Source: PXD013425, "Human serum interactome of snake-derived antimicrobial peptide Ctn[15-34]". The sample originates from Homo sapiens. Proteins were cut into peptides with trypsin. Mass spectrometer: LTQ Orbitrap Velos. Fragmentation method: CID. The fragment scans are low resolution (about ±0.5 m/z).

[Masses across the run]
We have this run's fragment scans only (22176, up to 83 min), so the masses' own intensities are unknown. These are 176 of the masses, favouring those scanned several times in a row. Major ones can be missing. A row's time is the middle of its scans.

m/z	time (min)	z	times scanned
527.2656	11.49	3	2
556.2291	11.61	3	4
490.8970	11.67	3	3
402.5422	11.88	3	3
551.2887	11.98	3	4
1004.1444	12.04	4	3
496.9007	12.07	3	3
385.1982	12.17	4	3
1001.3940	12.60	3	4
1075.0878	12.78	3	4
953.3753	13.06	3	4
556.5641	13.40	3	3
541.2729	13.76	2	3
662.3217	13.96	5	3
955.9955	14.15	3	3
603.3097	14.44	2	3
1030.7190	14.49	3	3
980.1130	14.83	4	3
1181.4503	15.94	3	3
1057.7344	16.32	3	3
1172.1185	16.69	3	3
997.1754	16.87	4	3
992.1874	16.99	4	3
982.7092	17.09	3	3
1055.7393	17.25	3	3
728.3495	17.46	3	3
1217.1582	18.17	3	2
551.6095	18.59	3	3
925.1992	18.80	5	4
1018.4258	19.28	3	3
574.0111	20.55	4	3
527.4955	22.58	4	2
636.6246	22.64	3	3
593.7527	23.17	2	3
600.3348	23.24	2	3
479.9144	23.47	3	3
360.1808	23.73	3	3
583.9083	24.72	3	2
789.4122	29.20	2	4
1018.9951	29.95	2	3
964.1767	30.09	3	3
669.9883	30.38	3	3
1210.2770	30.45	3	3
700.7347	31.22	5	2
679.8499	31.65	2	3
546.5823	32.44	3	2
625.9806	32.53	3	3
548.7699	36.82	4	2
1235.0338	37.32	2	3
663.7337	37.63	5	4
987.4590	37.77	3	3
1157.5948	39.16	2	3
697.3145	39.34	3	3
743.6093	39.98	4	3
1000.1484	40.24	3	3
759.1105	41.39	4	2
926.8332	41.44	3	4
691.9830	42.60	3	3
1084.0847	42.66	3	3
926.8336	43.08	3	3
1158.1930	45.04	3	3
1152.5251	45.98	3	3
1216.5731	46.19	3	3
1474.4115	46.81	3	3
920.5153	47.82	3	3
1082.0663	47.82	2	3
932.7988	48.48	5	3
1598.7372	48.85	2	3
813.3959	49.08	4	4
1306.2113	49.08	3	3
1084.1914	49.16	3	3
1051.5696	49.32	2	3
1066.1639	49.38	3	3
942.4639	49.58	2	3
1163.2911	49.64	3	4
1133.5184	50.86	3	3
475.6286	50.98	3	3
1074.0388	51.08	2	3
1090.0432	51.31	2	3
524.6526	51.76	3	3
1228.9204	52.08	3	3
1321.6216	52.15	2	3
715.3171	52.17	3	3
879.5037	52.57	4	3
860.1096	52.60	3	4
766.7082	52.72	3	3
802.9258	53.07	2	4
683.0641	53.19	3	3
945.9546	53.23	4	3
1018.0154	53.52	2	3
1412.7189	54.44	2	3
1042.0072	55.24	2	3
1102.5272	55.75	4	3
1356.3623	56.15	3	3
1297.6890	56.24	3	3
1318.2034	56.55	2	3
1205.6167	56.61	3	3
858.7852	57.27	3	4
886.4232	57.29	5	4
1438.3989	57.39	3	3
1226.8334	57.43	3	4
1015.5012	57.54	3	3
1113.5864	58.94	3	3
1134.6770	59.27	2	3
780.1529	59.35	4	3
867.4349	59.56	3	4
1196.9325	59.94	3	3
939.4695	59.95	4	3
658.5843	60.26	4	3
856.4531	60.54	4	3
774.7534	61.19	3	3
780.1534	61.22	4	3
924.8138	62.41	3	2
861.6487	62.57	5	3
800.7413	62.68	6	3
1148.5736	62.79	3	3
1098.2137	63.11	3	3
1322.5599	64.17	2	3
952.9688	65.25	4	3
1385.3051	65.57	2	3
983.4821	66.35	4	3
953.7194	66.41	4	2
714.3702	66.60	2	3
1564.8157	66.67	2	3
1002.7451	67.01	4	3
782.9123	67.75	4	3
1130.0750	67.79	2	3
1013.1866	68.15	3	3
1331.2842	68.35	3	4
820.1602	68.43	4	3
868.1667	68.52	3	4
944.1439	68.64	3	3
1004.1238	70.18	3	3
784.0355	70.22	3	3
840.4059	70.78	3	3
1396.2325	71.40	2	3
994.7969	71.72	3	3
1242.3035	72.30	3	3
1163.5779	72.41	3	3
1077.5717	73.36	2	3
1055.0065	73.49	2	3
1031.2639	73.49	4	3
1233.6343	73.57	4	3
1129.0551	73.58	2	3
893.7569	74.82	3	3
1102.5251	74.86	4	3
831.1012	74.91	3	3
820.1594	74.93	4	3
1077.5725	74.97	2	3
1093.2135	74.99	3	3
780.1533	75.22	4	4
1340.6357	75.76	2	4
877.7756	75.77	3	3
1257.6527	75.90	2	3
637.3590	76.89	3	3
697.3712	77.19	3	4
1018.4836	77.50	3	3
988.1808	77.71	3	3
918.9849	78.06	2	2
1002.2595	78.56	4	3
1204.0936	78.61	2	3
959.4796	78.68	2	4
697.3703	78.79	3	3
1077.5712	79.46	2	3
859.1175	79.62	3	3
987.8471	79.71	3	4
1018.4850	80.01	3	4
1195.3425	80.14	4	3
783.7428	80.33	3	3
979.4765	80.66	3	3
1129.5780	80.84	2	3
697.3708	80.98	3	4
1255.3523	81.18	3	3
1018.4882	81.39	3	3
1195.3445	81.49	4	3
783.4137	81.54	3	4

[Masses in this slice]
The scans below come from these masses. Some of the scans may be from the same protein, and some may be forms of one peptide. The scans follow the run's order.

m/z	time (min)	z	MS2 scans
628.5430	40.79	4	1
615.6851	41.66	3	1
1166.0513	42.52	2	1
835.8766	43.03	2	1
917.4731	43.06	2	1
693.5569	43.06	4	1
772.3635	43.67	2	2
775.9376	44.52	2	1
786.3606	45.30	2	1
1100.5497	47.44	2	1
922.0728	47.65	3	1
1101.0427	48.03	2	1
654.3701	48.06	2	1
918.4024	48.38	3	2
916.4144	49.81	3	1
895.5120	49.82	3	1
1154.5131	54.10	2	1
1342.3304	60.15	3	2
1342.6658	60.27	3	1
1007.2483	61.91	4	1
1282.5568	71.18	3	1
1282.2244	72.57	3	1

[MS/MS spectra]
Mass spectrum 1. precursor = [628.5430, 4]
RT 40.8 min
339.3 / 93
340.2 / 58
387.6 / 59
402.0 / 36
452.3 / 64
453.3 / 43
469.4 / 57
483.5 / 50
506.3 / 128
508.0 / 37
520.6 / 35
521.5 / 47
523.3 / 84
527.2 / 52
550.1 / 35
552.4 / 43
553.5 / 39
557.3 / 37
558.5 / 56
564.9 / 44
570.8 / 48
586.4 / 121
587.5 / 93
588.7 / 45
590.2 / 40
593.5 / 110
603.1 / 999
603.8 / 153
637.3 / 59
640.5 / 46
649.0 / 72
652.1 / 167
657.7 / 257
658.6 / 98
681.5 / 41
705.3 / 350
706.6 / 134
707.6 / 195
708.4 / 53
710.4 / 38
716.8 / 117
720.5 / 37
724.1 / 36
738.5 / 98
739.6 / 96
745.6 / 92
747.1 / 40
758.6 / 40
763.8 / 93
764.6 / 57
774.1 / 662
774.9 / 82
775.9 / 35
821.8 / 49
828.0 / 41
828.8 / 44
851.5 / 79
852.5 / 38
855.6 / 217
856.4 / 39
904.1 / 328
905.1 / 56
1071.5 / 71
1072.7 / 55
Peptide: GKC[Carbamidomethyl]VLFPYGGC[Carbamidomethyl]QGN[Deamidated]GNKFYSEK 60% / GKC[Carbamidomethyl]VLFPYGGC[Carbamidomethyl]QGNGN[Deamidated]KFYSEK 15% / GKC[Carbamidomethyl]VLFPYGGC[Carbamidomethyl]Q[Deamidated]GNGNKFYSEK 10%
Too few site-determining ions to place the modification firmly.
Labelled peaks under the best match: y16^3 603.1; y14^2 774.1; b6 705.3; y16^2 904.1; y15^2 855.6; y17^3 652.1; y12^2 716.8; y13^2 745.6; b5 558.5

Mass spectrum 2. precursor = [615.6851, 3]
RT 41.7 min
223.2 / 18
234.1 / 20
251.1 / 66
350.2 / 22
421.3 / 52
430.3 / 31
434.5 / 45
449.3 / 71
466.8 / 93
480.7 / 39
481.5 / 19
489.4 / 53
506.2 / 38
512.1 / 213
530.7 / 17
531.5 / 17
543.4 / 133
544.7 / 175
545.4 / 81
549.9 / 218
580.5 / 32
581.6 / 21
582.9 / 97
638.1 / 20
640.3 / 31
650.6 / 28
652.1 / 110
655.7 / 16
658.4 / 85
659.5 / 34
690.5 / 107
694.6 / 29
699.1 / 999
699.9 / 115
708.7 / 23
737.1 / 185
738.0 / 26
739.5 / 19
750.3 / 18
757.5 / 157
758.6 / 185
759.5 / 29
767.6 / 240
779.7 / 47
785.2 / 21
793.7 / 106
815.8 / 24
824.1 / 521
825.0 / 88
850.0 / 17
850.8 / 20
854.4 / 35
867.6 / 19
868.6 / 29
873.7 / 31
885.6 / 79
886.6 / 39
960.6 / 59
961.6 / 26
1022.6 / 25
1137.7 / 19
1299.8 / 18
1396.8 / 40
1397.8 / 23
Peptide: VVLHPNYHQVDIGLIK 99%
Labelled peaks: y12^2 699.1; y14^2 824.1; y13^2 767.6; y14^3 549.9; y9^2 or y13^3 512.1; b13^2 737.1; y13-18^2 758.6; b9^2 544.7; y7 757.5; y5 543.4; b11^2 652.1; b14^2 793.7; y15^3 582.9; y6 658.4; y8 885.6; b4 449.3; b8 960.6; a4 421.3; y12 1396.8; y8 13C 886.6; y6 13C 659.5; y15^2 873.7; y4 430.3; y8-17 868.6; y11^2 650.6; b8 13C 961.6; y9 1022.6; b12^2 708.7; y11 1299.8

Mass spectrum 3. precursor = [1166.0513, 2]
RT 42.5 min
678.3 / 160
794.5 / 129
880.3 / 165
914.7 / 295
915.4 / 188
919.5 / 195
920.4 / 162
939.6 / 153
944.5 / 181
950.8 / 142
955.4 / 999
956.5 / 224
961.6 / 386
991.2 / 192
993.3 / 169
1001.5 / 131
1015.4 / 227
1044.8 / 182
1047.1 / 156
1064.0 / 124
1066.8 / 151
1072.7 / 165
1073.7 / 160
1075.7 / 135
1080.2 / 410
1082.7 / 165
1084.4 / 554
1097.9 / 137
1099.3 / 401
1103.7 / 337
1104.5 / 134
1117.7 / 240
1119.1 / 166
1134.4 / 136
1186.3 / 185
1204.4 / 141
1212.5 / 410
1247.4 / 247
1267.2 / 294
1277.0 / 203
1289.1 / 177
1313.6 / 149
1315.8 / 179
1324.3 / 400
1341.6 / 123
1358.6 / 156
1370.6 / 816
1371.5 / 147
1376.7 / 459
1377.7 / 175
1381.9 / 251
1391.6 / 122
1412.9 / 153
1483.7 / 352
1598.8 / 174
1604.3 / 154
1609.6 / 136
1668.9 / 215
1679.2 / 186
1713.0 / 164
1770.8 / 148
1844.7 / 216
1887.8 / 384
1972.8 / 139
Peptide: GDMFLVANLGTKEPC[Carbamidomethyl]HSSDPR 90%
Labelled peaks: y8 955.4; y12 1370.6; y9 1084.4; b13 1376.7; y19^2 1080.2; y10 1212.5; b9 961.6; y13 1483.7; y8 13C 956.5; y15 1668.9; b9-17 944.5; b13 13C 1377.7; b13-18 1358.6; y11 1313.6; b16 1770.8; y12 13C 1371.5; b10-17 1001.5

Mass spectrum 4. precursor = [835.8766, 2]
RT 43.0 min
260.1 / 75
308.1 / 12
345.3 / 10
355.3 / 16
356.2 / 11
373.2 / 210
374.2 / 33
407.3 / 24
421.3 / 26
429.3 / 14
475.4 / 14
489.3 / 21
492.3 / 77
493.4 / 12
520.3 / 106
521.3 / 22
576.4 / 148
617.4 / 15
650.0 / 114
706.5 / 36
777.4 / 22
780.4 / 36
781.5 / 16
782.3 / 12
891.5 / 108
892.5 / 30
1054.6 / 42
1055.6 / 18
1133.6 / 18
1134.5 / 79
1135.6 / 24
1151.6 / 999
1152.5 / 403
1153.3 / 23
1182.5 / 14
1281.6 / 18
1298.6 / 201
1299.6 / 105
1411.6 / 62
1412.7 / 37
Peptide: C[Carbamidomethyl]VLFPYGGC[Carbamidomethyl]QGNGNK 99%
Labelled peaks: y11 1151.6; y11 13C 1152.5; b3 373.2; y12 1298.6; y11^2 576.4; y12^2 650.0; y9 891.5; b4 520.3; y12 13C 1299.6; y11-17 1134.5; a4 492.3; b2 260.1; y13 1411.6; y13 13C 1412.7; y13^2 706.5; b6 780.4; b3 13C 374.2; y9 13C 892.5; y11-17 13C 1135.6; y7 777.4; b4 13C 521.3; y5 489.3; y12-17 1281.6; b6 13C 781.5; b10 1182.5

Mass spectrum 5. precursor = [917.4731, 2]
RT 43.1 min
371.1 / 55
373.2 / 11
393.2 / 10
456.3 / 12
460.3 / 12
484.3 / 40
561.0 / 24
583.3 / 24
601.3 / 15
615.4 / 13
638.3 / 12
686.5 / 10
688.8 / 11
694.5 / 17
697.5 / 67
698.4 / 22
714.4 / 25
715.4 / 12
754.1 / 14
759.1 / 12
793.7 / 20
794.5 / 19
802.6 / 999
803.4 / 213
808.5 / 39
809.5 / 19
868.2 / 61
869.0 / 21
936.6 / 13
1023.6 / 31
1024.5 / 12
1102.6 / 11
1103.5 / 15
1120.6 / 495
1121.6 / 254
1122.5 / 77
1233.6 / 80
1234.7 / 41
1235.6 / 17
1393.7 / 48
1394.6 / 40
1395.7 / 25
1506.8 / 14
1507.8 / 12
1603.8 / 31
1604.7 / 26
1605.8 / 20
Peptide: VMPIC[Carbamidomethyl]LPSKNYAEVGR 99%
Labelled peaks: y14^2 802.6; y10 1120.6; y10 13C 1121.6; y11 1233.6; y12^2 697.5; y15^2 868.2; y12 1393.7; y11 13C 1234.7; y12 13C 1394.6; y7 808.5; y14 1603.8; y9 1023.6; y14 13C 1604.7; b6 714.4; y10^2 561.0; b5-18 583.3; y7 13C 809.5; y9 13C 1024.5; b6 13C 715.4; y4 460.3

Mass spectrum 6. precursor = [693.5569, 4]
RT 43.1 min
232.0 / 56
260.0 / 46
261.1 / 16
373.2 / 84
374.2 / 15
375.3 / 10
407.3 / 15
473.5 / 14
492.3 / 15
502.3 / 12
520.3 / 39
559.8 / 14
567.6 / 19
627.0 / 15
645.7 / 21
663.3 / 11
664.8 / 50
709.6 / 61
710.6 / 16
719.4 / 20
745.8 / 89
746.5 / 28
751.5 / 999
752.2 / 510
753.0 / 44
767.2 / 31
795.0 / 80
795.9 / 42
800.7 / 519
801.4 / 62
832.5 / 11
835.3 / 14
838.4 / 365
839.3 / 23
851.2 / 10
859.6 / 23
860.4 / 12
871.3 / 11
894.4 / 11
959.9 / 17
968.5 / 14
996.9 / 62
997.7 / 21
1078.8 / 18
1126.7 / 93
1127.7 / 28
Against scan 4, this peptide measures about 1100.46 Da heavier. The peaks in common include scan 4's b2, b3 and b4. Moved by the same mass, divided by the ion's charge: scan 4's y11^2 to 1126.7 (y19^2 here).
Peptide: C[Carbamidomethyl]VLFPYGGC[Carbamidomethyl]QGN[Deamidated]GNKFYSEKEC[Carbamidomethyl]R 70% / C[Carbamidomethyl]VLFPYGGC[Carbamidomethyl]QGNGN[Deamidated]KFYSEKEC[Carbamidomethyl]R 20% / C[Carbamidomethyl]VLFPYGGC[Carbamidomethyl]Q[Deamidated]GNGNKFYSEKEC[Carbamidomethyl]R 5%
Too few site-determining ions to place the modification firmly.
Labelled peaks under the best match: y19^3 751.5; y20^3 800.7; y21^3 838.4; y19^2 1126.7; y19-18^3 or y19-17^3 745.8; b3 373.2; y17^2 996.9; y11^2 709.6; a2 232.0; y17^3 664.8; b2 260.0; b4 520.3; y12^2 767.2; y14^2 859.6; y16^3 645.7; b3 13C 374.2

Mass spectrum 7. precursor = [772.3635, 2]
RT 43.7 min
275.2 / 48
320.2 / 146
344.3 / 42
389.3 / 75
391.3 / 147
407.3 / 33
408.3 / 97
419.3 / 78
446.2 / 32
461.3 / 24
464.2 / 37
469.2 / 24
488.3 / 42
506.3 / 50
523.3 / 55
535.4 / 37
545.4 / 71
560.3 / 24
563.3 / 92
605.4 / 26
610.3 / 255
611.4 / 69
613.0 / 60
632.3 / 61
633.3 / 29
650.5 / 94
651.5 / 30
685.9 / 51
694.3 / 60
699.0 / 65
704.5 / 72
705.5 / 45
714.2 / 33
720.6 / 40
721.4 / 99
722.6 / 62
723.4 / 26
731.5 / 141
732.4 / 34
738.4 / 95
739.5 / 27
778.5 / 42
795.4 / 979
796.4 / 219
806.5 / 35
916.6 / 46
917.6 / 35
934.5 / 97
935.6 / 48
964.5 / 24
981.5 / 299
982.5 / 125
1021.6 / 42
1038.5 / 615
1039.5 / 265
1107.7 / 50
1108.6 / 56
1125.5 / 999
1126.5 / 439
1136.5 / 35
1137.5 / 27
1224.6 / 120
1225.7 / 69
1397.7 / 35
Peptide: VGYVSGWGQSDNFK 99%
Labelled peaks: y10 1125.5; y7 795.4; y9 1038.5; y10 13C 1126.5; y8 981.5; y9 13C 1039.5; y5 610.3; y7 13C 796.4; a4 or y3-17 391.3; b3 320.2; b7-18 731.5; y8 13C 982.5; y11 1224.6; a7 or y6-17 721.4; b9 934.5; y3 408.3; y6 738.4; b6 563.3; b4 419.3; b6-18 545.4; y11 13C 1225.7; y5 13C 611.4; y11^2 613.0; y12^2 694.3; y4 523.3; b9 13C 935.6; b9-18 916.6; b10 1021.6; b5-18 488.3; a6 535.4; b11 1136.5; b8 806.5; b13 1397.7; b7-18 13C 732.4; y6 13C 739.5; b11 13C 1137.5; y8-17 964.5

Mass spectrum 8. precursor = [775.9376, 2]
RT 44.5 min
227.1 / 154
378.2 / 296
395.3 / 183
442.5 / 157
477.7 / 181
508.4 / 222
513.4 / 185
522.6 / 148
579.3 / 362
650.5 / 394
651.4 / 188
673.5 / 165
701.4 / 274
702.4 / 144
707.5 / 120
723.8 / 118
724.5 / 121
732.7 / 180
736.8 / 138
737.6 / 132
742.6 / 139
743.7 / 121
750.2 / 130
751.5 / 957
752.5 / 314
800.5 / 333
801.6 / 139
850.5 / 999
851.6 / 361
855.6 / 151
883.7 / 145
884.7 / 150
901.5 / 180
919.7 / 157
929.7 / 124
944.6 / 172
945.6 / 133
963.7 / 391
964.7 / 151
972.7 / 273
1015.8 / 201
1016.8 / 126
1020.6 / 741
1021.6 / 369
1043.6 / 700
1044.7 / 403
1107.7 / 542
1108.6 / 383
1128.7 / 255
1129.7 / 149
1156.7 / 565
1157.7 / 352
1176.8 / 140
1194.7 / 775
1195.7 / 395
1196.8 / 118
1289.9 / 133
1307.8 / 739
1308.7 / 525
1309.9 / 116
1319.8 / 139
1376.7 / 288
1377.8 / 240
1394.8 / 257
Peptide: SRLSSGLVTAALYGR 99%
Labelled peaks: y8 850.5; y7 751.5; y12 1194.7; y10 1020.6; y13 1307.8; b11 1043.6; b12 1156.7; y11 1107.7; y13 13C 1308.7; b11 13C 1044.7; y12 13C 1195.7; y6 650.5; y9 963.7; y11 13C 1108.6; y10 13C 1021.6; y5 579.3; y8 13C 851.6; b12 13C 1157.7; b8 800.5; y7 13C 752.5; y3-17 378.2; b14 1376.7; b7 701.4; b10 972.7; a12 1128.7; b14 13C 1377.8; y4 508.4; y6 13C 651.4; b5-18 513.4; y3 395.3; b9 901.5; y14^2 732.7; a10 944.6; a7 673.5; b2-17 227.1; y9 13C 964.7; b11^2 522.6; b7 13C 702.4; b8 13C 801.6; b13 1319.8

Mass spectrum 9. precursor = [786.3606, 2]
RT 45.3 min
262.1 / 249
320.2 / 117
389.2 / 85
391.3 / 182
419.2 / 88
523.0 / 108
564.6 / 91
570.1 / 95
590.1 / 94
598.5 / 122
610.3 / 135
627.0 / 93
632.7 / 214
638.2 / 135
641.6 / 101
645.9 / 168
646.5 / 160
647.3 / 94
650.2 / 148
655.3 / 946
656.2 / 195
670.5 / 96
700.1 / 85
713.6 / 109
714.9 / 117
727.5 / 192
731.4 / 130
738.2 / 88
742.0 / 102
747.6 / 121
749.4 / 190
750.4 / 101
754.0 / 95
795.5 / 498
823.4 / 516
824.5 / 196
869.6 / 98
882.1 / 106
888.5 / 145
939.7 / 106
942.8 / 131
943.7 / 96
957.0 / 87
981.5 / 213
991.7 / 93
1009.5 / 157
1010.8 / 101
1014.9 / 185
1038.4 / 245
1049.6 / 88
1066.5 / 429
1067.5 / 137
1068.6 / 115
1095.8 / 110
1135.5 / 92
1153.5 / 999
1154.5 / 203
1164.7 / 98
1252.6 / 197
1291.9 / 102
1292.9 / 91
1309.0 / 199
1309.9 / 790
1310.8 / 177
Compared with scan 7, the neutral mass is about 27.99 Da heavier. The peaks in common include scan 7's b3 and b4. Moved by the same mass: scan 7's b10 to 1049.6, b11 to 1164.7, y5 to 638.2, y7 to 823.4, y8 to 1009.5.
Peptide: VGYVSGWGQS[Formyl]DNFK 75%
Labelled peaks: y10 1153.5; y7 823.4; y9 1066.5; y10 13C 1154.5; y11 1252.6; y7 13C 824.5; b7 749.4; a4 or y3-17 391.3; y8 1009.5; y9 13C 1067.5; y5 638.2; b7-18 731.4; b3 320.2; b7 13C 750.4; b11 1164.7; y11^2 627.0; y10-18 1135.5; b10 1049.6; b4 419.2

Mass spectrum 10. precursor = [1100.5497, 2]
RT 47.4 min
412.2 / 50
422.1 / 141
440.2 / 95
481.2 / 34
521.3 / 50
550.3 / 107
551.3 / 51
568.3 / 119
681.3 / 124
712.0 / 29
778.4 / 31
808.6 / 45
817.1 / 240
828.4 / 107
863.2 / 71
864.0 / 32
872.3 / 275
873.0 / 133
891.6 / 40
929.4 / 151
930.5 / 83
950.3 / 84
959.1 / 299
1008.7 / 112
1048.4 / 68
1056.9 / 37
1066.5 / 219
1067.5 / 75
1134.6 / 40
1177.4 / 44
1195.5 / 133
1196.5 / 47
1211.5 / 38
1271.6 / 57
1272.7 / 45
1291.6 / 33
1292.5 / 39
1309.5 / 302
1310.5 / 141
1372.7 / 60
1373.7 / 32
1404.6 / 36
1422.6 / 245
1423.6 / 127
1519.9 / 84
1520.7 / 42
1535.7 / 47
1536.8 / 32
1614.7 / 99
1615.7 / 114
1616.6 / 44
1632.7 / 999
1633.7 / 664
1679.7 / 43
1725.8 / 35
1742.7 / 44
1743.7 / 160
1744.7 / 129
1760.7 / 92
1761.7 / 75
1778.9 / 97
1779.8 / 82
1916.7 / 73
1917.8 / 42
Peptide: SPVGVQPILNEHTFC[Carbamidomethyl]VGMSK 99%
Labelled peaks: y14 1632.7; y14 13C 1633.7; y11 1309.5; y17^2 959.1; y12 1422.6; y14^2 817.1; y9 1066.5; y15-17 1743.7; y8 929.4; y4 422.1; y11 13C 1310.5; y10 1195.5; y15-17 13C 1744.7; y12 13C 1423.6; y6 681.3; b6 568.3; y14-17 1615.7; y18^2 1008.7; b6-18 550.3; y7 828.4; y14-18 1614.7; b16 1778.9; b5 440.2; y15 1760.7; b14 1519.9; y8 13C 930.5; b16 13C 1779.8; y15 13C 1761.7; y9 13C 1067.5; y9-18 1048.4; b13 1372.7; b12 1271.6; y5 521.3; a5 412.2; y10 13C 1196.5; y13 1535.7; b12 13C 1272.7; y15-18 1742.7; y14-17 13C 1616.6; y10-18 1177.4; b15 1679.7; b14 13C 1520.7; b11 1134.6; b9 891.6; y11-17 1292.5; y12-18 1404.6; y11-18 1291.6; y13 13C 1536.8; b13 13C 1373.7; b8 778.4; y12^2 712.0

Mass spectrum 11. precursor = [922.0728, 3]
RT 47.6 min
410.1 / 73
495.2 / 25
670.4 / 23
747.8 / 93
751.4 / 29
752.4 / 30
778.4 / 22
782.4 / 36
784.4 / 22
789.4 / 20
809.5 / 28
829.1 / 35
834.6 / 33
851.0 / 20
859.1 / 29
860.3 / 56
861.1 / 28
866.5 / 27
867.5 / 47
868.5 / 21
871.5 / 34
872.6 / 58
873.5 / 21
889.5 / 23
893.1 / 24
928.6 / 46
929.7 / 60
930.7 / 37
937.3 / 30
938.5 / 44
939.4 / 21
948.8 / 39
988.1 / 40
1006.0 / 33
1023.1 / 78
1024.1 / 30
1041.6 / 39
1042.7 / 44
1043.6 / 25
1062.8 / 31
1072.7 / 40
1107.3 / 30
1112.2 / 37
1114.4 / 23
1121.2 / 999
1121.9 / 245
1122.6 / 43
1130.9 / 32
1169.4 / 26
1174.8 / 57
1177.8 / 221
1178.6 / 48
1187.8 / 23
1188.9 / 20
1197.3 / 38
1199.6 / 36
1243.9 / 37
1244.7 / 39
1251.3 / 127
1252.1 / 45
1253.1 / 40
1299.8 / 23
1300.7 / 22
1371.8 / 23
Peptide: YVM[Oxidation]LPVADQYDC[Carbamidomethyl]ITHYEGSTC[Carbamidomethyl]PK isolated at M+1 70% / YVM[Oxidation]LPVADQ[Deamidated]YDC[Carbamidomethyl]ITHYEGSTC[Carbamidomethyl]PK 15%
Either deamidation, or the instrument picked a heavier isotope.
Labelled peaks under the best match: y19^2 1121.2; b19-17^2 1121.9; y20^2 1177.8; y21^2 1251.3; y19^3 747.8; y17^2 1023.1; b3 410.1; y18^2 1072.7; y7 778.4

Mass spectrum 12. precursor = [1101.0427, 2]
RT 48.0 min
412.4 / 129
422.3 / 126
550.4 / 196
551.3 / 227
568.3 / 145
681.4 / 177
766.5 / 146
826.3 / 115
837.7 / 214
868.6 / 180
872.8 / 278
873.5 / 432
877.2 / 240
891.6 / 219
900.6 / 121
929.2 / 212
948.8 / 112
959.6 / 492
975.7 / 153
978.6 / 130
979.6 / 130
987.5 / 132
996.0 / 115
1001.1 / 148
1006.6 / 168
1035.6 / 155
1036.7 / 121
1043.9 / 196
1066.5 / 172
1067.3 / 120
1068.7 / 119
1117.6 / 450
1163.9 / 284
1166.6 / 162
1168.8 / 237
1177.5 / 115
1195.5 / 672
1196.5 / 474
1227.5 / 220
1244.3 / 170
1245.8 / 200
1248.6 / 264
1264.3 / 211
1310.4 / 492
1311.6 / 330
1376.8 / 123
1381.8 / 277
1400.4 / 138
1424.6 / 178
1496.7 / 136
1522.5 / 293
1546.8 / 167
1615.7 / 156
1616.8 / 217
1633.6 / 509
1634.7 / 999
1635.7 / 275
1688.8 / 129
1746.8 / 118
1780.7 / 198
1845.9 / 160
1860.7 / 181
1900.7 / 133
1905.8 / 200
Relative to scan 10, the neutral mass is about 0.99 Da heavier. The peaks in common include scan 10's b6, b9, y6, y8, y9, y10 and y17^2.
Peptide: SPVGVQPILN[Deamidated]EHTFC[Carbamidomethyl]VGMSK 90%
Labelled peaks: y10 1195.5; y14 1633.6; y17^2 959.6; y11 1310.4; y10 13C 1196.5; b11-18 1117.6; b9-18 873.5; y11 13C 1311.6; b6-17 551.3; b9 891.6; y8 929.2; b6-18 550.4; y16 1860.7; y6 681.4; y9 1066.5; b10 1006.6; y14-18 1615.7; b6 568.3; y17-17 1900.7; y4 or b5-18 422.3; y9 13C 1067.3

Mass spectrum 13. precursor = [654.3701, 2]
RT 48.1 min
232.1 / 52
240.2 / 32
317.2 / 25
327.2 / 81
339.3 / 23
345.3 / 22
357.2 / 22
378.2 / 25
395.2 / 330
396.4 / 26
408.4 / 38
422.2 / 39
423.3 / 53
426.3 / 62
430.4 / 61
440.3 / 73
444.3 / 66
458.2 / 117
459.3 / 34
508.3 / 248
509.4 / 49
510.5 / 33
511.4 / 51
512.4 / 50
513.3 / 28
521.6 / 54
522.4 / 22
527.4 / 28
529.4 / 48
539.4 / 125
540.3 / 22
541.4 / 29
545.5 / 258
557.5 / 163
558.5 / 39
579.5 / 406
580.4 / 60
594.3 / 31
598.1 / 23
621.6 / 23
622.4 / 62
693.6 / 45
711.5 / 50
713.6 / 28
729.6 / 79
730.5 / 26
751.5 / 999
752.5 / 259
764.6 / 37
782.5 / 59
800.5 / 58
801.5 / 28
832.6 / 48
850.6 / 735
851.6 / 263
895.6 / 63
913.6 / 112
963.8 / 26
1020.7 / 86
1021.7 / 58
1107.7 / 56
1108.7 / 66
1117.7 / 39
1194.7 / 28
Relative to scan 8, the neutral mass is about 243.13 Da lighter. The peaks in common include that scan's y3, y4, y5, y7, y8, y10, y11 and y12. Moved by the same mass: that scan's b7 to 458.2 (b5 here), b8 to 557.5 (b6 here), b10 to 729.6 (b8 here), b11 to 800.5 (b9 here), b12 to 913.6 (b10 here).
Peptide: LSSGLVTAALYGR 99%
Labelled peaks: y7 751.5; y8 850.6; y5 579.5; y3 395.2; y8 13C 851.6; y7 13C 752.5; y11-18^2 545.5; y4 508.3; b6 557.5; b6-18 539.4; b5 458.2; b10 913.6; y10 1020.7; b4-18 327.2; b8 729.6; b5-18 440.3; b10-18 895.6; a5 430.4; y5 13C 580.4; b9-18 782.5; y10 13C 1021.7; b9 800.5; y11 1107.7; y2 232.1; b8-18 711.5; y4 13C 509.4; a6 529.4; y8-18 832.6; b6 13C 558.5; b5 13C 459.3; y12 1194.7; b9 13C 801.5; y3 13C 396.4; b8 13C 730.5; a4 317.2; y3-17 378.2; y12^2 598.1; b6-18 13C 540.3; b4 345.3

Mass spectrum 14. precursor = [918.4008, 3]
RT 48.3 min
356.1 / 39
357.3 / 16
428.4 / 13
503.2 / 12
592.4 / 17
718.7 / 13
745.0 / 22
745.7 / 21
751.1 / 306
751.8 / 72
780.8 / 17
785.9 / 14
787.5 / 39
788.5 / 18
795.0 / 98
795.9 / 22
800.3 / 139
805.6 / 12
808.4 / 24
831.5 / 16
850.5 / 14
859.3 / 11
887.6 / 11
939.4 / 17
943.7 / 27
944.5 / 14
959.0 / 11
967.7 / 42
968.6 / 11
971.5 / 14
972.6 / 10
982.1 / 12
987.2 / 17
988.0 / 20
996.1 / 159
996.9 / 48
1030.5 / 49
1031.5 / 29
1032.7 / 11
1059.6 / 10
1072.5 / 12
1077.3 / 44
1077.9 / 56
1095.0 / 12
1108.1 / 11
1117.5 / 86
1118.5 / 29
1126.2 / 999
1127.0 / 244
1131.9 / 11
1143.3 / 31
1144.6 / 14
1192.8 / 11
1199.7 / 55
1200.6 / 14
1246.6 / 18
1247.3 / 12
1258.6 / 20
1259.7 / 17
Peptide: not identified

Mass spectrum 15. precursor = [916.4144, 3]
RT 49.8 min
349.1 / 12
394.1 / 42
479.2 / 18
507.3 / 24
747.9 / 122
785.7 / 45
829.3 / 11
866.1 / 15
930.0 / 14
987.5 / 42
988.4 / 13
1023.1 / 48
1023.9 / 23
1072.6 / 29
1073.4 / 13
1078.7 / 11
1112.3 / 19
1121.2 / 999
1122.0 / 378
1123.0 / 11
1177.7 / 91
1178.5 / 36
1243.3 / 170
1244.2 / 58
Peptide: YVMLPVADQYDC[Carbamidomethyl]ITHYEGSTC[Carbamidomethyl]PK 90%
Labelled peaks: y19^2 1121.2; y21^2 1243.3; y19^3 747.9; y20^2 1177.7; y17^2 1023.1; y20^3 785.7; b3 394.1; y16^2 987.5; y18^2 1072.6; b4 507.3

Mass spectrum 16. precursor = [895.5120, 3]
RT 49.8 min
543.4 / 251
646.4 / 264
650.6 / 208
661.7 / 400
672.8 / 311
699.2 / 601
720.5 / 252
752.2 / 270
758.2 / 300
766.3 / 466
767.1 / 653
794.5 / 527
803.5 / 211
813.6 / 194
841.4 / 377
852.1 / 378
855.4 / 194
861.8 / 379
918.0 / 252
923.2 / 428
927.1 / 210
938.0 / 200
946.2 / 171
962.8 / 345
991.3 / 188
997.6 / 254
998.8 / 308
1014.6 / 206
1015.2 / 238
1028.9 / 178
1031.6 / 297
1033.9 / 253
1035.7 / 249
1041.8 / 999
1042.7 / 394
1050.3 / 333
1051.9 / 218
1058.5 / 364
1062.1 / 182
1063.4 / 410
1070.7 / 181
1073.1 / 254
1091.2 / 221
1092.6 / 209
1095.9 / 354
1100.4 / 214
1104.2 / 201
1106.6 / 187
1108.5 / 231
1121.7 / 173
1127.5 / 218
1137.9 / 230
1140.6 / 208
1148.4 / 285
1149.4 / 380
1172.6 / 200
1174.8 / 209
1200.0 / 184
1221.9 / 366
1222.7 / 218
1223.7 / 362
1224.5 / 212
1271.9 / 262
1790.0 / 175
Compared with scan 2, this peptide measures about 839.48 Da heavier. Shared peaks include scan 2's y5, y11^2 and y12^2.
Peptide: QLVEIEKVVLHPNYHQVDIGLIK 90%
Labelled peaks: y12^2 699.2; y16^2 923.2; y5 543.4; y19^2 1108.5; y18^2 1051.9; y11^2 650.6; y20^2 1172.6

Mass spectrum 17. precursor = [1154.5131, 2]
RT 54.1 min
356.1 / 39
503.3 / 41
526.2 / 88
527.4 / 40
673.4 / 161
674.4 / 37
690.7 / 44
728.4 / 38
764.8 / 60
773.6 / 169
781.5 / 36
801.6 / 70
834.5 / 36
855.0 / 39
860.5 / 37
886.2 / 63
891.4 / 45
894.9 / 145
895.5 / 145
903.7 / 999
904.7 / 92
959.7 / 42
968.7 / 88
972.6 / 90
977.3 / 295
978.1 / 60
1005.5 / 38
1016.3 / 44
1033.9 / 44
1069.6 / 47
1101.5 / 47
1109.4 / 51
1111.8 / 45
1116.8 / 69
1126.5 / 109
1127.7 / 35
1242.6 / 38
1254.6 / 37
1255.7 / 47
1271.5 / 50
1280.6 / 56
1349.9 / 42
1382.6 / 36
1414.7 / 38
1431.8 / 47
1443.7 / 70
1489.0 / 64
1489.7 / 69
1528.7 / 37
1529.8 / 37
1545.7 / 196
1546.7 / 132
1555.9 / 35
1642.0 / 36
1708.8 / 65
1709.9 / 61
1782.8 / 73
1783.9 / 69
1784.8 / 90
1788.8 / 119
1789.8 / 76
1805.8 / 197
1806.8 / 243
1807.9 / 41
Peptide: C[Pyro-carbamidomethyl]VLFPYGGC[Carbamidomethyl]QGNGNKFYSEK 70%
Labelled peaks: y16^2 903.7; y17^2 977.3; y16 13C 1806.8; y16 1805.8; y14 1545.7; y14^2 773.6; y5 673.4; y14 13C 1546.7; y16-17 1788.8; y10-17 1126.5; y8 972.6; y4 526.2; y16-17 13C 1789.8; b16 1782.8; y6 801.6; b14-18 1489.7; b16 13C 1783.9; y15 1708.8; y15 13C 1709.9; y9-17 1069.6; y12 1431.8; b4 503.3; y4 13C 527.4; y15^2 855.0; b3 356.1; y12-17 1414.7; y14-17 1528.7; y5 13C 674.4; y14-17 13C 1529.8; y11-17 1254.6

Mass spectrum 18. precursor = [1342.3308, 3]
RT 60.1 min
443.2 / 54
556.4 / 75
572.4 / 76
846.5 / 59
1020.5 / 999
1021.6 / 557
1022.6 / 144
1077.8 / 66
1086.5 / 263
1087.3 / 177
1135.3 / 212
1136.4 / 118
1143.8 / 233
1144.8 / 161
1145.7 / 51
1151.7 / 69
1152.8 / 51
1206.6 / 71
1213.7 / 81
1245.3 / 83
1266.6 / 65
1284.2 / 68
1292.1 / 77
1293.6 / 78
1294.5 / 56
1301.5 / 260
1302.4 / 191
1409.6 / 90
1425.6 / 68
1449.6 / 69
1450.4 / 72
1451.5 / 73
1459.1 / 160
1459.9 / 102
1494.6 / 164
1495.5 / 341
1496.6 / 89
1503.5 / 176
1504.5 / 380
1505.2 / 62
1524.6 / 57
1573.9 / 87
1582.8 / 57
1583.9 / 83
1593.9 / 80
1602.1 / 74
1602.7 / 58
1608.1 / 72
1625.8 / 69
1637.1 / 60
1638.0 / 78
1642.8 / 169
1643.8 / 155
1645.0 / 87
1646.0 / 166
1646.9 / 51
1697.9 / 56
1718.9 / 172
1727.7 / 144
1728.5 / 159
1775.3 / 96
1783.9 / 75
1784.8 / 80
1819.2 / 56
Peptide: QLFALYSGNDVTDISDDRFPKPPEIAN[Deamidated]GYVEHLFR 90%
Labelled peaks: y8 1020.5; y8 13C 1021.6; y18^2 1086.5; y22^2 1301.5; y19^2 1143.8; b27^2 1503.5; y14 1642.8; b27-18^2 or b27-17^2 1494.6; y25^2 1459.1; y14 13C 1643.8; b31^2 1727.7; y24^2 1409.6; y22-18^2 1292.1; y4 572.4; b5-17 556.4; y28^2 1602.1; y10 1206.6; y14-17 1625.8; y30^3 1151.7; y32^2 1819.2; b4-17 443.2

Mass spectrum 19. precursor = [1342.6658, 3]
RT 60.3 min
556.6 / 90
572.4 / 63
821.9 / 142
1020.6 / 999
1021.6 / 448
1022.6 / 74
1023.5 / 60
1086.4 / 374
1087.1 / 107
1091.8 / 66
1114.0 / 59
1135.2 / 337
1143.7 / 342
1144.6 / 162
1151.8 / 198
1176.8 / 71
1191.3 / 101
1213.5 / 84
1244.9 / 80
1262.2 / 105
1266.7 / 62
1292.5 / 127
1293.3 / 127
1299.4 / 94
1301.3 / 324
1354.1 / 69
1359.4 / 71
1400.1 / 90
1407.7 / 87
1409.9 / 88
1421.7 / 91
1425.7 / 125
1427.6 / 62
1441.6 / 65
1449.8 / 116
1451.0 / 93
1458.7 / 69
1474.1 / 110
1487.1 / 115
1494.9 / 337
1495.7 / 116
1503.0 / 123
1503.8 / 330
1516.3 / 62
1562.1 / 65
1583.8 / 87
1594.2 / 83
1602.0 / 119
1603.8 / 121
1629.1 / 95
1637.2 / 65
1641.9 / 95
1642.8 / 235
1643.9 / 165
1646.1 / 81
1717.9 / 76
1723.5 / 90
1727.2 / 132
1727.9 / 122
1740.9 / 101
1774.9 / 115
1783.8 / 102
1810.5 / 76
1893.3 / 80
Compared with scan 18, this peptide measures about 1.01 Da heavier. The peaks in common include that scan's b27^2, y4, y8, y14, y18^2, y19^2, y22^2 and y25^2.
Peptide: QLFALYSGN[Deamidated]DVTDISDDRFPKPPEIAN[Deamidated]GYVEHLFR 75% / QLFALYSGNDVTDISDDRFPKPPEIAN[Deamidated]GYVEHLFR isolated at M+1 5%
Either deamidation, or the instrument picked a heavier isotope.
Labelled peaks under the best match: y8 1020.6; y8 13C 1021.6; y18^2 1086.4; y19^2 1143.7; b27-18^2 1494.9; b27^2 1503.8; y22^2 1301.3; y14 1642.8; y14 13C 1643.9; y14^2 or b22-18^3 821.9; y30^2 1727.2; b13 1425.7; y25-18^2 1449.8; y31-18^2 1774.9; y31^2 1783.8; b16 1740.9; b13-18 1407.7; y32^3 1213.5; y29^2 1646.1; y33^2 1893.3; y21^2 1244.9; y32-18^2 1810.5; b24^2 1354.1; y25^2 1458.7; y4 572.4; y26^2 1516.3

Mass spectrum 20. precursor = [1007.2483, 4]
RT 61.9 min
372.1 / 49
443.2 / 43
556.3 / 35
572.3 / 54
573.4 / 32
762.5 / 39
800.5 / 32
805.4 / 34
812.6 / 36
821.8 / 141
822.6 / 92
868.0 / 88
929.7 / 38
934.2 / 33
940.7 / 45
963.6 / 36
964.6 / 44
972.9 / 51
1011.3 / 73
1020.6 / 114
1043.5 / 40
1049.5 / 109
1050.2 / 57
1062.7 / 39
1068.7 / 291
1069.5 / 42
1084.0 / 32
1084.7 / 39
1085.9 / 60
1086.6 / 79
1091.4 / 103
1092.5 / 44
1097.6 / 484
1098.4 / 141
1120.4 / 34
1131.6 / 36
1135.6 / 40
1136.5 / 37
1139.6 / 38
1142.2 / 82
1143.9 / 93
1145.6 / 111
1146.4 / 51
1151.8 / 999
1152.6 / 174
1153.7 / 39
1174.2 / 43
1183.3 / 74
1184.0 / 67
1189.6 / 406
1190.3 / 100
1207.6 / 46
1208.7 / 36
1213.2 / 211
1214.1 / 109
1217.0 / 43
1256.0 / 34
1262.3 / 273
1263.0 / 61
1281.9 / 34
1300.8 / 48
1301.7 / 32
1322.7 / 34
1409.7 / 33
Peptide: QLFALYSGNDVTDISDDRFPKPPEIAN[Deamidated]GYVEHLFR isolated at M+1 55% / QLFALYSGNDVTDISDDR[Deamidated]FPKPPEIAN[Deamidated]GYVEHLFR 10%
Labelled peaks under the best match: y30^3 or b31^3 1151.8; y29^3 1097.6; y31^3 or y10-17 1189.6; y28^3 1068.7; y33^3 1262.3; y32^3 1213.2; y8 1020.6; y30-18^3 1145.6; y27^3 1049.5; b10-18 or y29-18^3 1091.4; y19^2 1143.9; y22^3 868.0; y4 572.3; b4-17 443.2; y9 1135.6; y7 963.6; b5-17 556.3; b7-18 805.4; y6 800.5

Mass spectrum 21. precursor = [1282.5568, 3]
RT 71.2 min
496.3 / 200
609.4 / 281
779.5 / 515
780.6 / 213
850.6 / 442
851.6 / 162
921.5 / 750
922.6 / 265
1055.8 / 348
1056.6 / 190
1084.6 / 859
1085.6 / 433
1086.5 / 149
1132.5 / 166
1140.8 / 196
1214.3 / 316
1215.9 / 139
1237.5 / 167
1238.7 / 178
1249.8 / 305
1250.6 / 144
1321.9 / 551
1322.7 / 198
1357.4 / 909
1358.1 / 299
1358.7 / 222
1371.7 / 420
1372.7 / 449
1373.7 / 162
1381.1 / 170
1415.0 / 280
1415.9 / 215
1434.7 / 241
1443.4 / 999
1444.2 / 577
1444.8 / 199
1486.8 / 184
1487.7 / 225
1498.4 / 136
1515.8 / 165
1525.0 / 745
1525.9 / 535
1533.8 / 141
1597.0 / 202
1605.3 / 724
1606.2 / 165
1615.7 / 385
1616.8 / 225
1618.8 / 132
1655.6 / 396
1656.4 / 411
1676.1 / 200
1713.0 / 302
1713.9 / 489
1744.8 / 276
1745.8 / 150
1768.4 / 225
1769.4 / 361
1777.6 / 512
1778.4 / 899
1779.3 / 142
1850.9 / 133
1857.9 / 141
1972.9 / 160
Peptide: YQEDTC[Carbamidomethyl]YGDAGSAFAVHDLEEDTWYAAGILSFDK isolated at M+1 70%
Labelled peaks: y27^2 1443.4; y25^2 1357.4; y10 1084.6; y9 921.5; y28^2 1525.0; y24^2 1321.9; y7 779.5; y32^2 1777.6; y8 850.6; y10 13C 1085.6; y12 1371.7; y30^2 1655.6; y14 1615.7; y18^2 1055.8; y21^2 1214.3; y22^2 1249.8; y31^2 1713.0; y5 609.4; y26^2 1415.0; y15 1744.8; y9 13C 922.6; y14 13C 1616.8; y32-18^2 1768.4; y7 13C 780.6; y4 496.3; y20^2 1140.8; y13 1486.8; b24^2 1381.1; b22^2 1237.5; b9 1132.5; y28-18^2 1515.8; y8 13C 851.6; y17 1972.9; y15 13C 1745.8; b27^2 1533.8; y16 1857.9; b26^2 1498.4; b29^2 1618.8

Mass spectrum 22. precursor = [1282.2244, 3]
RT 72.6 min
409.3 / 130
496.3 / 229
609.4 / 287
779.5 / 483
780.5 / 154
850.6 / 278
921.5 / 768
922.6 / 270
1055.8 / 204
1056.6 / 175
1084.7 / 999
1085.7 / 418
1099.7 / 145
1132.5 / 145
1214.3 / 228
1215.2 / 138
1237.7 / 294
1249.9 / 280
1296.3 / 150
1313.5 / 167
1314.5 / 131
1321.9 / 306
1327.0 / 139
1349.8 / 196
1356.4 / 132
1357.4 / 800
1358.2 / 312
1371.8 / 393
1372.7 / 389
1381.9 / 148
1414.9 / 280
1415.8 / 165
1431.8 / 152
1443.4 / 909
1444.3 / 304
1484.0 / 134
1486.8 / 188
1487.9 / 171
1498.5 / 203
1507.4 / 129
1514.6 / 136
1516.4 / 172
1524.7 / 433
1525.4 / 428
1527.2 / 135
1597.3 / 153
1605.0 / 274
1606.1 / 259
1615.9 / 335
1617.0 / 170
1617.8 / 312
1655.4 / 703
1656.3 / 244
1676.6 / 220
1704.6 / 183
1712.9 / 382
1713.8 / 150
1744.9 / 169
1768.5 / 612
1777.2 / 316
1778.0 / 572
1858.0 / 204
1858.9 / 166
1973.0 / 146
Peptide: YQEDTC[Carbamidomethyl]YGDAGSAFAVHDLEEDTWYAAGILSFDK 99%
Labelled peaks: y10 1084.7; y27^2 1443.4; y25^2 1357.4; y9 921.5; y30^2 1655.4; y32-18^2 1768.5; y7 779.5; y28^2 or b27-18^2 1524.7; y10 13C 1085.7; y12 1371.8; y12 13C 1372.7; y31^2 1712.9; y14 1615.9; y32^2 1777.2; y24^2 1321.9; b22^2 1237.7; y5 609.4; y22^2 1249.9; y26^2 1414.9; y8 850.6; y29^2 1605.0; y9 13C 922.6; y4 496.3; y21^2 1214.3; y16 1858.0; y18^2 1055.8; b26^2 1498.5; y13 1486.8; y13 13C 1487.9; y14 13C 1617.0; y15 1744.9; y16 13C 1858.9; y7 13C 780.5; y17 1973.0; b9 1132.5; y3 409.3

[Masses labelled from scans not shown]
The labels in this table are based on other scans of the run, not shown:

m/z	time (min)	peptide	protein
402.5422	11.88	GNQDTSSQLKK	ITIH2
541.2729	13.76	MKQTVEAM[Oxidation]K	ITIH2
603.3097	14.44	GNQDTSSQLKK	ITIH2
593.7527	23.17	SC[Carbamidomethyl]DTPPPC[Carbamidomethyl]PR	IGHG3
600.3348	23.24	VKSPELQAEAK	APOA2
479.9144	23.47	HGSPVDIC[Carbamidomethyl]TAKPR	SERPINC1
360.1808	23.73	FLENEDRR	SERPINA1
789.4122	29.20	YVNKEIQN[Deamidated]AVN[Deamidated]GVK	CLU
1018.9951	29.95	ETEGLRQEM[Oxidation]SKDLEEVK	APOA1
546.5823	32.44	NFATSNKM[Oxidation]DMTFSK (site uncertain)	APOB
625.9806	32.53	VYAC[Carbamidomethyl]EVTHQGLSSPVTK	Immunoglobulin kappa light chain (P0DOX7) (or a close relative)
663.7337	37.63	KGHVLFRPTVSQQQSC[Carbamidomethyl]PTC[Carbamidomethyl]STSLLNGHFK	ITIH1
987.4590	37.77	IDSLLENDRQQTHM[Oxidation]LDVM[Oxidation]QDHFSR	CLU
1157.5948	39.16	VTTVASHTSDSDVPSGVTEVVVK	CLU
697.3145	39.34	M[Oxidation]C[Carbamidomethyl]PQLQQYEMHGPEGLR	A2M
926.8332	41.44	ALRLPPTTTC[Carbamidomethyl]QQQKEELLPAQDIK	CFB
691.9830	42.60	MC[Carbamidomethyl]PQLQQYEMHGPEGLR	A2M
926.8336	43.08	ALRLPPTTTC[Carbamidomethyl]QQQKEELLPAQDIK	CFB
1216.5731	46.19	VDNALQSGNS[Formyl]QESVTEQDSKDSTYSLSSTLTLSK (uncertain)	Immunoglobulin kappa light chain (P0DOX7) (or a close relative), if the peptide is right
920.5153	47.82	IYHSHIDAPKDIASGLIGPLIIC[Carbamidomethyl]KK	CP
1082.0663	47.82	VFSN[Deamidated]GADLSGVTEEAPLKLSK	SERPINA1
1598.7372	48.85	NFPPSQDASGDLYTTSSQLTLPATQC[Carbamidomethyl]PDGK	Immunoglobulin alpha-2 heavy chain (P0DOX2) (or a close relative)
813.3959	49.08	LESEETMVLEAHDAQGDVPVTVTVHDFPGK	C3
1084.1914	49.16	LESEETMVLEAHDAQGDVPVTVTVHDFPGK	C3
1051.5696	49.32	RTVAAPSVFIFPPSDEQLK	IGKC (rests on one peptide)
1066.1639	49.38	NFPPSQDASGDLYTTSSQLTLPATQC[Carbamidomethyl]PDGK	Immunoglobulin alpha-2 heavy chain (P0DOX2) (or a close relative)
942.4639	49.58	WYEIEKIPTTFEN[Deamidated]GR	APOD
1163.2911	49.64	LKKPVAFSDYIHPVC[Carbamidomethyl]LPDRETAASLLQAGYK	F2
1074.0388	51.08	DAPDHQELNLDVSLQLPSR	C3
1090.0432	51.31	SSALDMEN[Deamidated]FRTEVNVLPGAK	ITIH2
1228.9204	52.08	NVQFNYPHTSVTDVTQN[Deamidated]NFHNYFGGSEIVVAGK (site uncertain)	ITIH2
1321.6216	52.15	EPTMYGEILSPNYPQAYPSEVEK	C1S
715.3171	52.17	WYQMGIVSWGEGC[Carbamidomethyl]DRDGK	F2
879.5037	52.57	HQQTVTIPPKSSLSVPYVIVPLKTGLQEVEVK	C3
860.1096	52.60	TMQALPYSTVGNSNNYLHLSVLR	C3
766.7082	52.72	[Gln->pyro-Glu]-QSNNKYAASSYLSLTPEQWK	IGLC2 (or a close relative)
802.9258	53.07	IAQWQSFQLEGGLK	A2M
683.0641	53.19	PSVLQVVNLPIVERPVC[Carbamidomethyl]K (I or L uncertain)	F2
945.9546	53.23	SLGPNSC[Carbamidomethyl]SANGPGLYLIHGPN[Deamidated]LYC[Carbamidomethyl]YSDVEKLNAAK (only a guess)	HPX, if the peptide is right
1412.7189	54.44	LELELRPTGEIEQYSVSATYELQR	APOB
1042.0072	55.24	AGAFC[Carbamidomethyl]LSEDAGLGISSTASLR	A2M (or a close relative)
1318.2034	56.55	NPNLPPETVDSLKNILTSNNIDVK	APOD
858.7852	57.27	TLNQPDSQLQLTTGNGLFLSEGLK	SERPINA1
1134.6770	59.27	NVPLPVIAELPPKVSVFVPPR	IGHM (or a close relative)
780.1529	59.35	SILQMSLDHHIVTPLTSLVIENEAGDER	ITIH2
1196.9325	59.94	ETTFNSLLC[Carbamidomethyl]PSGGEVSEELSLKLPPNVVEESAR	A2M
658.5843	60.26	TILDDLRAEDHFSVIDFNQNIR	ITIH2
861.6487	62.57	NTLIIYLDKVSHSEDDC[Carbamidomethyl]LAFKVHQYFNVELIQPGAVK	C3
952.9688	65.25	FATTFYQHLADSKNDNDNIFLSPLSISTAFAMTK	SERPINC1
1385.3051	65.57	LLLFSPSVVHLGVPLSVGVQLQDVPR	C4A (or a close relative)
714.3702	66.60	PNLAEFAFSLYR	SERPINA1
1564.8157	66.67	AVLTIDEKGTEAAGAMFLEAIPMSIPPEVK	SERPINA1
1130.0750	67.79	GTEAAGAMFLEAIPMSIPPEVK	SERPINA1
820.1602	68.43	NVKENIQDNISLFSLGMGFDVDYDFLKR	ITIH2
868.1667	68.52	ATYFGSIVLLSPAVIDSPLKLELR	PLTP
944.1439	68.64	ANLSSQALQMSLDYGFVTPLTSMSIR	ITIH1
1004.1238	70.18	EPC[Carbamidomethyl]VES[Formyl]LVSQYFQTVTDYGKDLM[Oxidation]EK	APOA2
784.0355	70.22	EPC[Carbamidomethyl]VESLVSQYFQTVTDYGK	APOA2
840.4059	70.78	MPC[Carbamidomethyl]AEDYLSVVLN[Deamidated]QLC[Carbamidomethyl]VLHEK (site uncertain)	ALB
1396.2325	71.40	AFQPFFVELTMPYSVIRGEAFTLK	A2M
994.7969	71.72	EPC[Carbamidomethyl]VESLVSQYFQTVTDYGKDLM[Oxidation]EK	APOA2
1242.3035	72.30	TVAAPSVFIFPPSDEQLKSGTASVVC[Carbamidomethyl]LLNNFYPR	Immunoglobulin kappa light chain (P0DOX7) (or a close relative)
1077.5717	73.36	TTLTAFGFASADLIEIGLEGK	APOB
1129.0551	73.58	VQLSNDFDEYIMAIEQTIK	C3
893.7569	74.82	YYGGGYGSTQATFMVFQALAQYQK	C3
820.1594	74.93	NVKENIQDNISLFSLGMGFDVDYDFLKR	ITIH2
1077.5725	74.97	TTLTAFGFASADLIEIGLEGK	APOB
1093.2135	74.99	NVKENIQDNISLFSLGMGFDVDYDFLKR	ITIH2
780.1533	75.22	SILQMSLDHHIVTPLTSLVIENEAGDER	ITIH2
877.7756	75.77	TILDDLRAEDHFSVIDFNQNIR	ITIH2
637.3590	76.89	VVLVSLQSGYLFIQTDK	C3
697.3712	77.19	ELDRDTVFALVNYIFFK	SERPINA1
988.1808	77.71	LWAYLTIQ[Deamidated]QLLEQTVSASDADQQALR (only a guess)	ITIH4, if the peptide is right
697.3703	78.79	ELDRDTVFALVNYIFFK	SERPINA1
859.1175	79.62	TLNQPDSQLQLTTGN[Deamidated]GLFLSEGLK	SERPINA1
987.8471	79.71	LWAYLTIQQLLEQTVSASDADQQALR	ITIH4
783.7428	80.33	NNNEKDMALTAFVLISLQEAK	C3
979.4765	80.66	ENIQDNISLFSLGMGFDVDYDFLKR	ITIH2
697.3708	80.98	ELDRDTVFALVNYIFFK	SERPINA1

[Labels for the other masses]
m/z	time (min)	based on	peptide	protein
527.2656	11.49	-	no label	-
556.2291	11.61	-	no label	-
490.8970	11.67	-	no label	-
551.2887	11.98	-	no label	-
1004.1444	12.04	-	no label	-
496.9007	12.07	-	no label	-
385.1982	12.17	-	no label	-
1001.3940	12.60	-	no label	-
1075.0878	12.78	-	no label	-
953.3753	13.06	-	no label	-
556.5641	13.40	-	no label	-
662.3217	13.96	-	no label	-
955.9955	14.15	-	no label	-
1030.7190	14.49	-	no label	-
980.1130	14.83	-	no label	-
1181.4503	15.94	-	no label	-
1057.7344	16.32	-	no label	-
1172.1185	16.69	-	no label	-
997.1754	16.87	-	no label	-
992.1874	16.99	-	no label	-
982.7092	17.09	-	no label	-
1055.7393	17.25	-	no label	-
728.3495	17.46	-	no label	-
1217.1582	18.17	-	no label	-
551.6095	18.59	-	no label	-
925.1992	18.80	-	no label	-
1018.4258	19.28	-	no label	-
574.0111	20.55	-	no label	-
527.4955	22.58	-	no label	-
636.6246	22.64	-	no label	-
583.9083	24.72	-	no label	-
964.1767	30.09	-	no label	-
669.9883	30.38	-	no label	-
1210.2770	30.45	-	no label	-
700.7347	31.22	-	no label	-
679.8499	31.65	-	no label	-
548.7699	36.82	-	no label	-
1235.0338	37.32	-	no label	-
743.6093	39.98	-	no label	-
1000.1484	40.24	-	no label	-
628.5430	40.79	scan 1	GKC[Carbamidomethyl]VLFPYGGC[Carbamidomethyl]QGN[Deamidated]GNKFYSEK (site uncertain)	AMBP
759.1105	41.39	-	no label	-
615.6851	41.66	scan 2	VVLHPNYHQVDIGLIK	HPR
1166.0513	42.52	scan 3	GDMFLVANLGTKEPC[Carbamidomethyl]HSSDPR	BTD
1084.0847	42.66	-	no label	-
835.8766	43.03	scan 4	C[Carbamidomethyl]VLFPYGGC[Carbamidomethyl]QGNGNK	AMBP
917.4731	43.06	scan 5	VMPIC[Carbamidomethyl]LPSKNYAEVGR	HPR
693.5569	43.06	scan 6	C[Carbamidomethyl]VLFPYGGC[Carbamidomethyl]QGN[Deamidated]GNKFYSEKEC[Carbamidomethyl]R (site uncertain)	AMBP
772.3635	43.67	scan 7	VGYVSGWGQSDNFK	HPR
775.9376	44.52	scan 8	SRLSSGLVTAALYGR	BTD
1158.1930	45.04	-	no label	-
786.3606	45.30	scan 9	VGYVSGWGQS[Formyl]DNFK (uncertain)	HPR, if the peptide is right
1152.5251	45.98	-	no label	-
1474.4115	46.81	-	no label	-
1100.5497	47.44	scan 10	SPVGVQPILNEHTFC[Carbamidomethyl]VGMSK	HPR
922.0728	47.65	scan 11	YVM[Oxidation]LPVADQYDC[Carbamidomethyl]ITHYEGSTC[Carbamidomethyl]PK isolated at M+1 (uncertain)	HPR
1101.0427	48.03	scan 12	SPVGVQPILN[Deamidated]EHTFC[Carbamidomethyl]VGMSK	HPR
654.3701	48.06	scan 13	LSSGLVTAALYGR	BTD
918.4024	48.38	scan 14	no label	-
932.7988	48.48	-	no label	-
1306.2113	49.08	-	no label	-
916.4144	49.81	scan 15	YVMLPVADQYDC[Carbamidomethyl]ITHYEGSTC[Carbamidomethyl]PK	HPR
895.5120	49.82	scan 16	QLVEIEKVVLHPNYHQVDIGLIK	HPR
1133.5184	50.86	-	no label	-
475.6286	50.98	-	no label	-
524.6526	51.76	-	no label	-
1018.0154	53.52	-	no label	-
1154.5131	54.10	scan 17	C[Pyro-carbamidomethyl]VLFPYGGC[Carbamidomethyl]QGNGNKFYSEK (uncertain)	AMBP, if the peptide is right
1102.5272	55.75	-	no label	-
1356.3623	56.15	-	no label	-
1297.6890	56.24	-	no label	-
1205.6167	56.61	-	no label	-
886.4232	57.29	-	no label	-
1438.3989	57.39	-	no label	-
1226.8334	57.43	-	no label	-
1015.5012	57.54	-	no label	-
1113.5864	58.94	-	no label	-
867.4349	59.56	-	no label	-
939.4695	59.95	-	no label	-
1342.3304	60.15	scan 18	QLFALYSGNDVTDISDDRFPKPPEIAN[Deamidated]GYVEHLFR	HPR
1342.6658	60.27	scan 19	QLFALYSGN[Deamidated]DVTDISDDRFPKPPEIAN[Deamidated]GYVEHLFR (uncertain)	HPR, if the peptide is right
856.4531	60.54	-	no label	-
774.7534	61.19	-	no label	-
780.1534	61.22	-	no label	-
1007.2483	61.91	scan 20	QLFALYSGNDVTDISDDRFPKPPEIAN[Deamidated]GYVEHLFR isolated at M+1 (uncertain)	HPR, if the peptide is right
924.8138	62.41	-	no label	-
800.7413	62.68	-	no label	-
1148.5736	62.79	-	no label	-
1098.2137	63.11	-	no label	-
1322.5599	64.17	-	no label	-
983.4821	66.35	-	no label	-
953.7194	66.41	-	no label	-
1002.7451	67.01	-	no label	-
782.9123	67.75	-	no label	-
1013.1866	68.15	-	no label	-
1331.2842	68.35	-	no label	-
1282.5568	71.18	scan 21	YQEDTC[Carbamidomethyl]YGDAGSAFAVHDLEEDTWYAAGILSFDK isolated at M+1 (uncertain)	HPR, if the peptide is right
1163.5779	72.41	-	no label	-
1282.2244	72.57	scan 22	YQEDTC[Carbamidomethyl]YGDAGSAFAVHDLEEDTWYAAGILSFDK	HPR
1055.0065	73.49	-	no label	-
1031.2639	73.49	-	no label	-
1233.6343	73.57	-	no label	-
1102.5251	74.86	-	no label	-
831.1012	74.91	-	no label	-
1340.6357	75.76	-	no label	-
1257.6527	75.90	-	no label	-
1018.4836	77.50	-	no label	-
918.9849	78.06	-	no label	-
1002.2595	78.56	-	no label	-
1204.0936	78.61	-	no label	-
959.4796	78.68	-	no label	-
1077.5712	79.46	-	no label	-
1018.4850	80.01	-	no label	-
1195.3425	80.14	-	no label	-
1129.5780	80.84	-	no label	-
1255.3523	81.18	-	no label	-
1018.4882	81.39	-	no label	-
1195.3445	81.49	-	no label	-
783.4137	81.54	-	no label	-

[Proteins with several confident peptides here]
- Scans 1, 4 and 6: 3 peptides of Protein AMBP (AMBP, P02760). These scans cover residues 310-334 of its 352 residues. Scan 17 may belong here too.
- Scans 2, 5, 7, 10, 11, 12, 15, 16, 18 and 22: 8 peptides of Haptoglobin-related protein (HPR, P00739). These scans cover residues 16-50, 171-193, 204-233, 240-262 and 268-321 of its 348 residues. Scans 9, 19, 20 and 21 may belong here too.
- Scans 3, 8 and 13: 3 peptides of Biotinidase (BTD, P43251). These scans cover residues 165-185 and 524-538 of its 543 residues.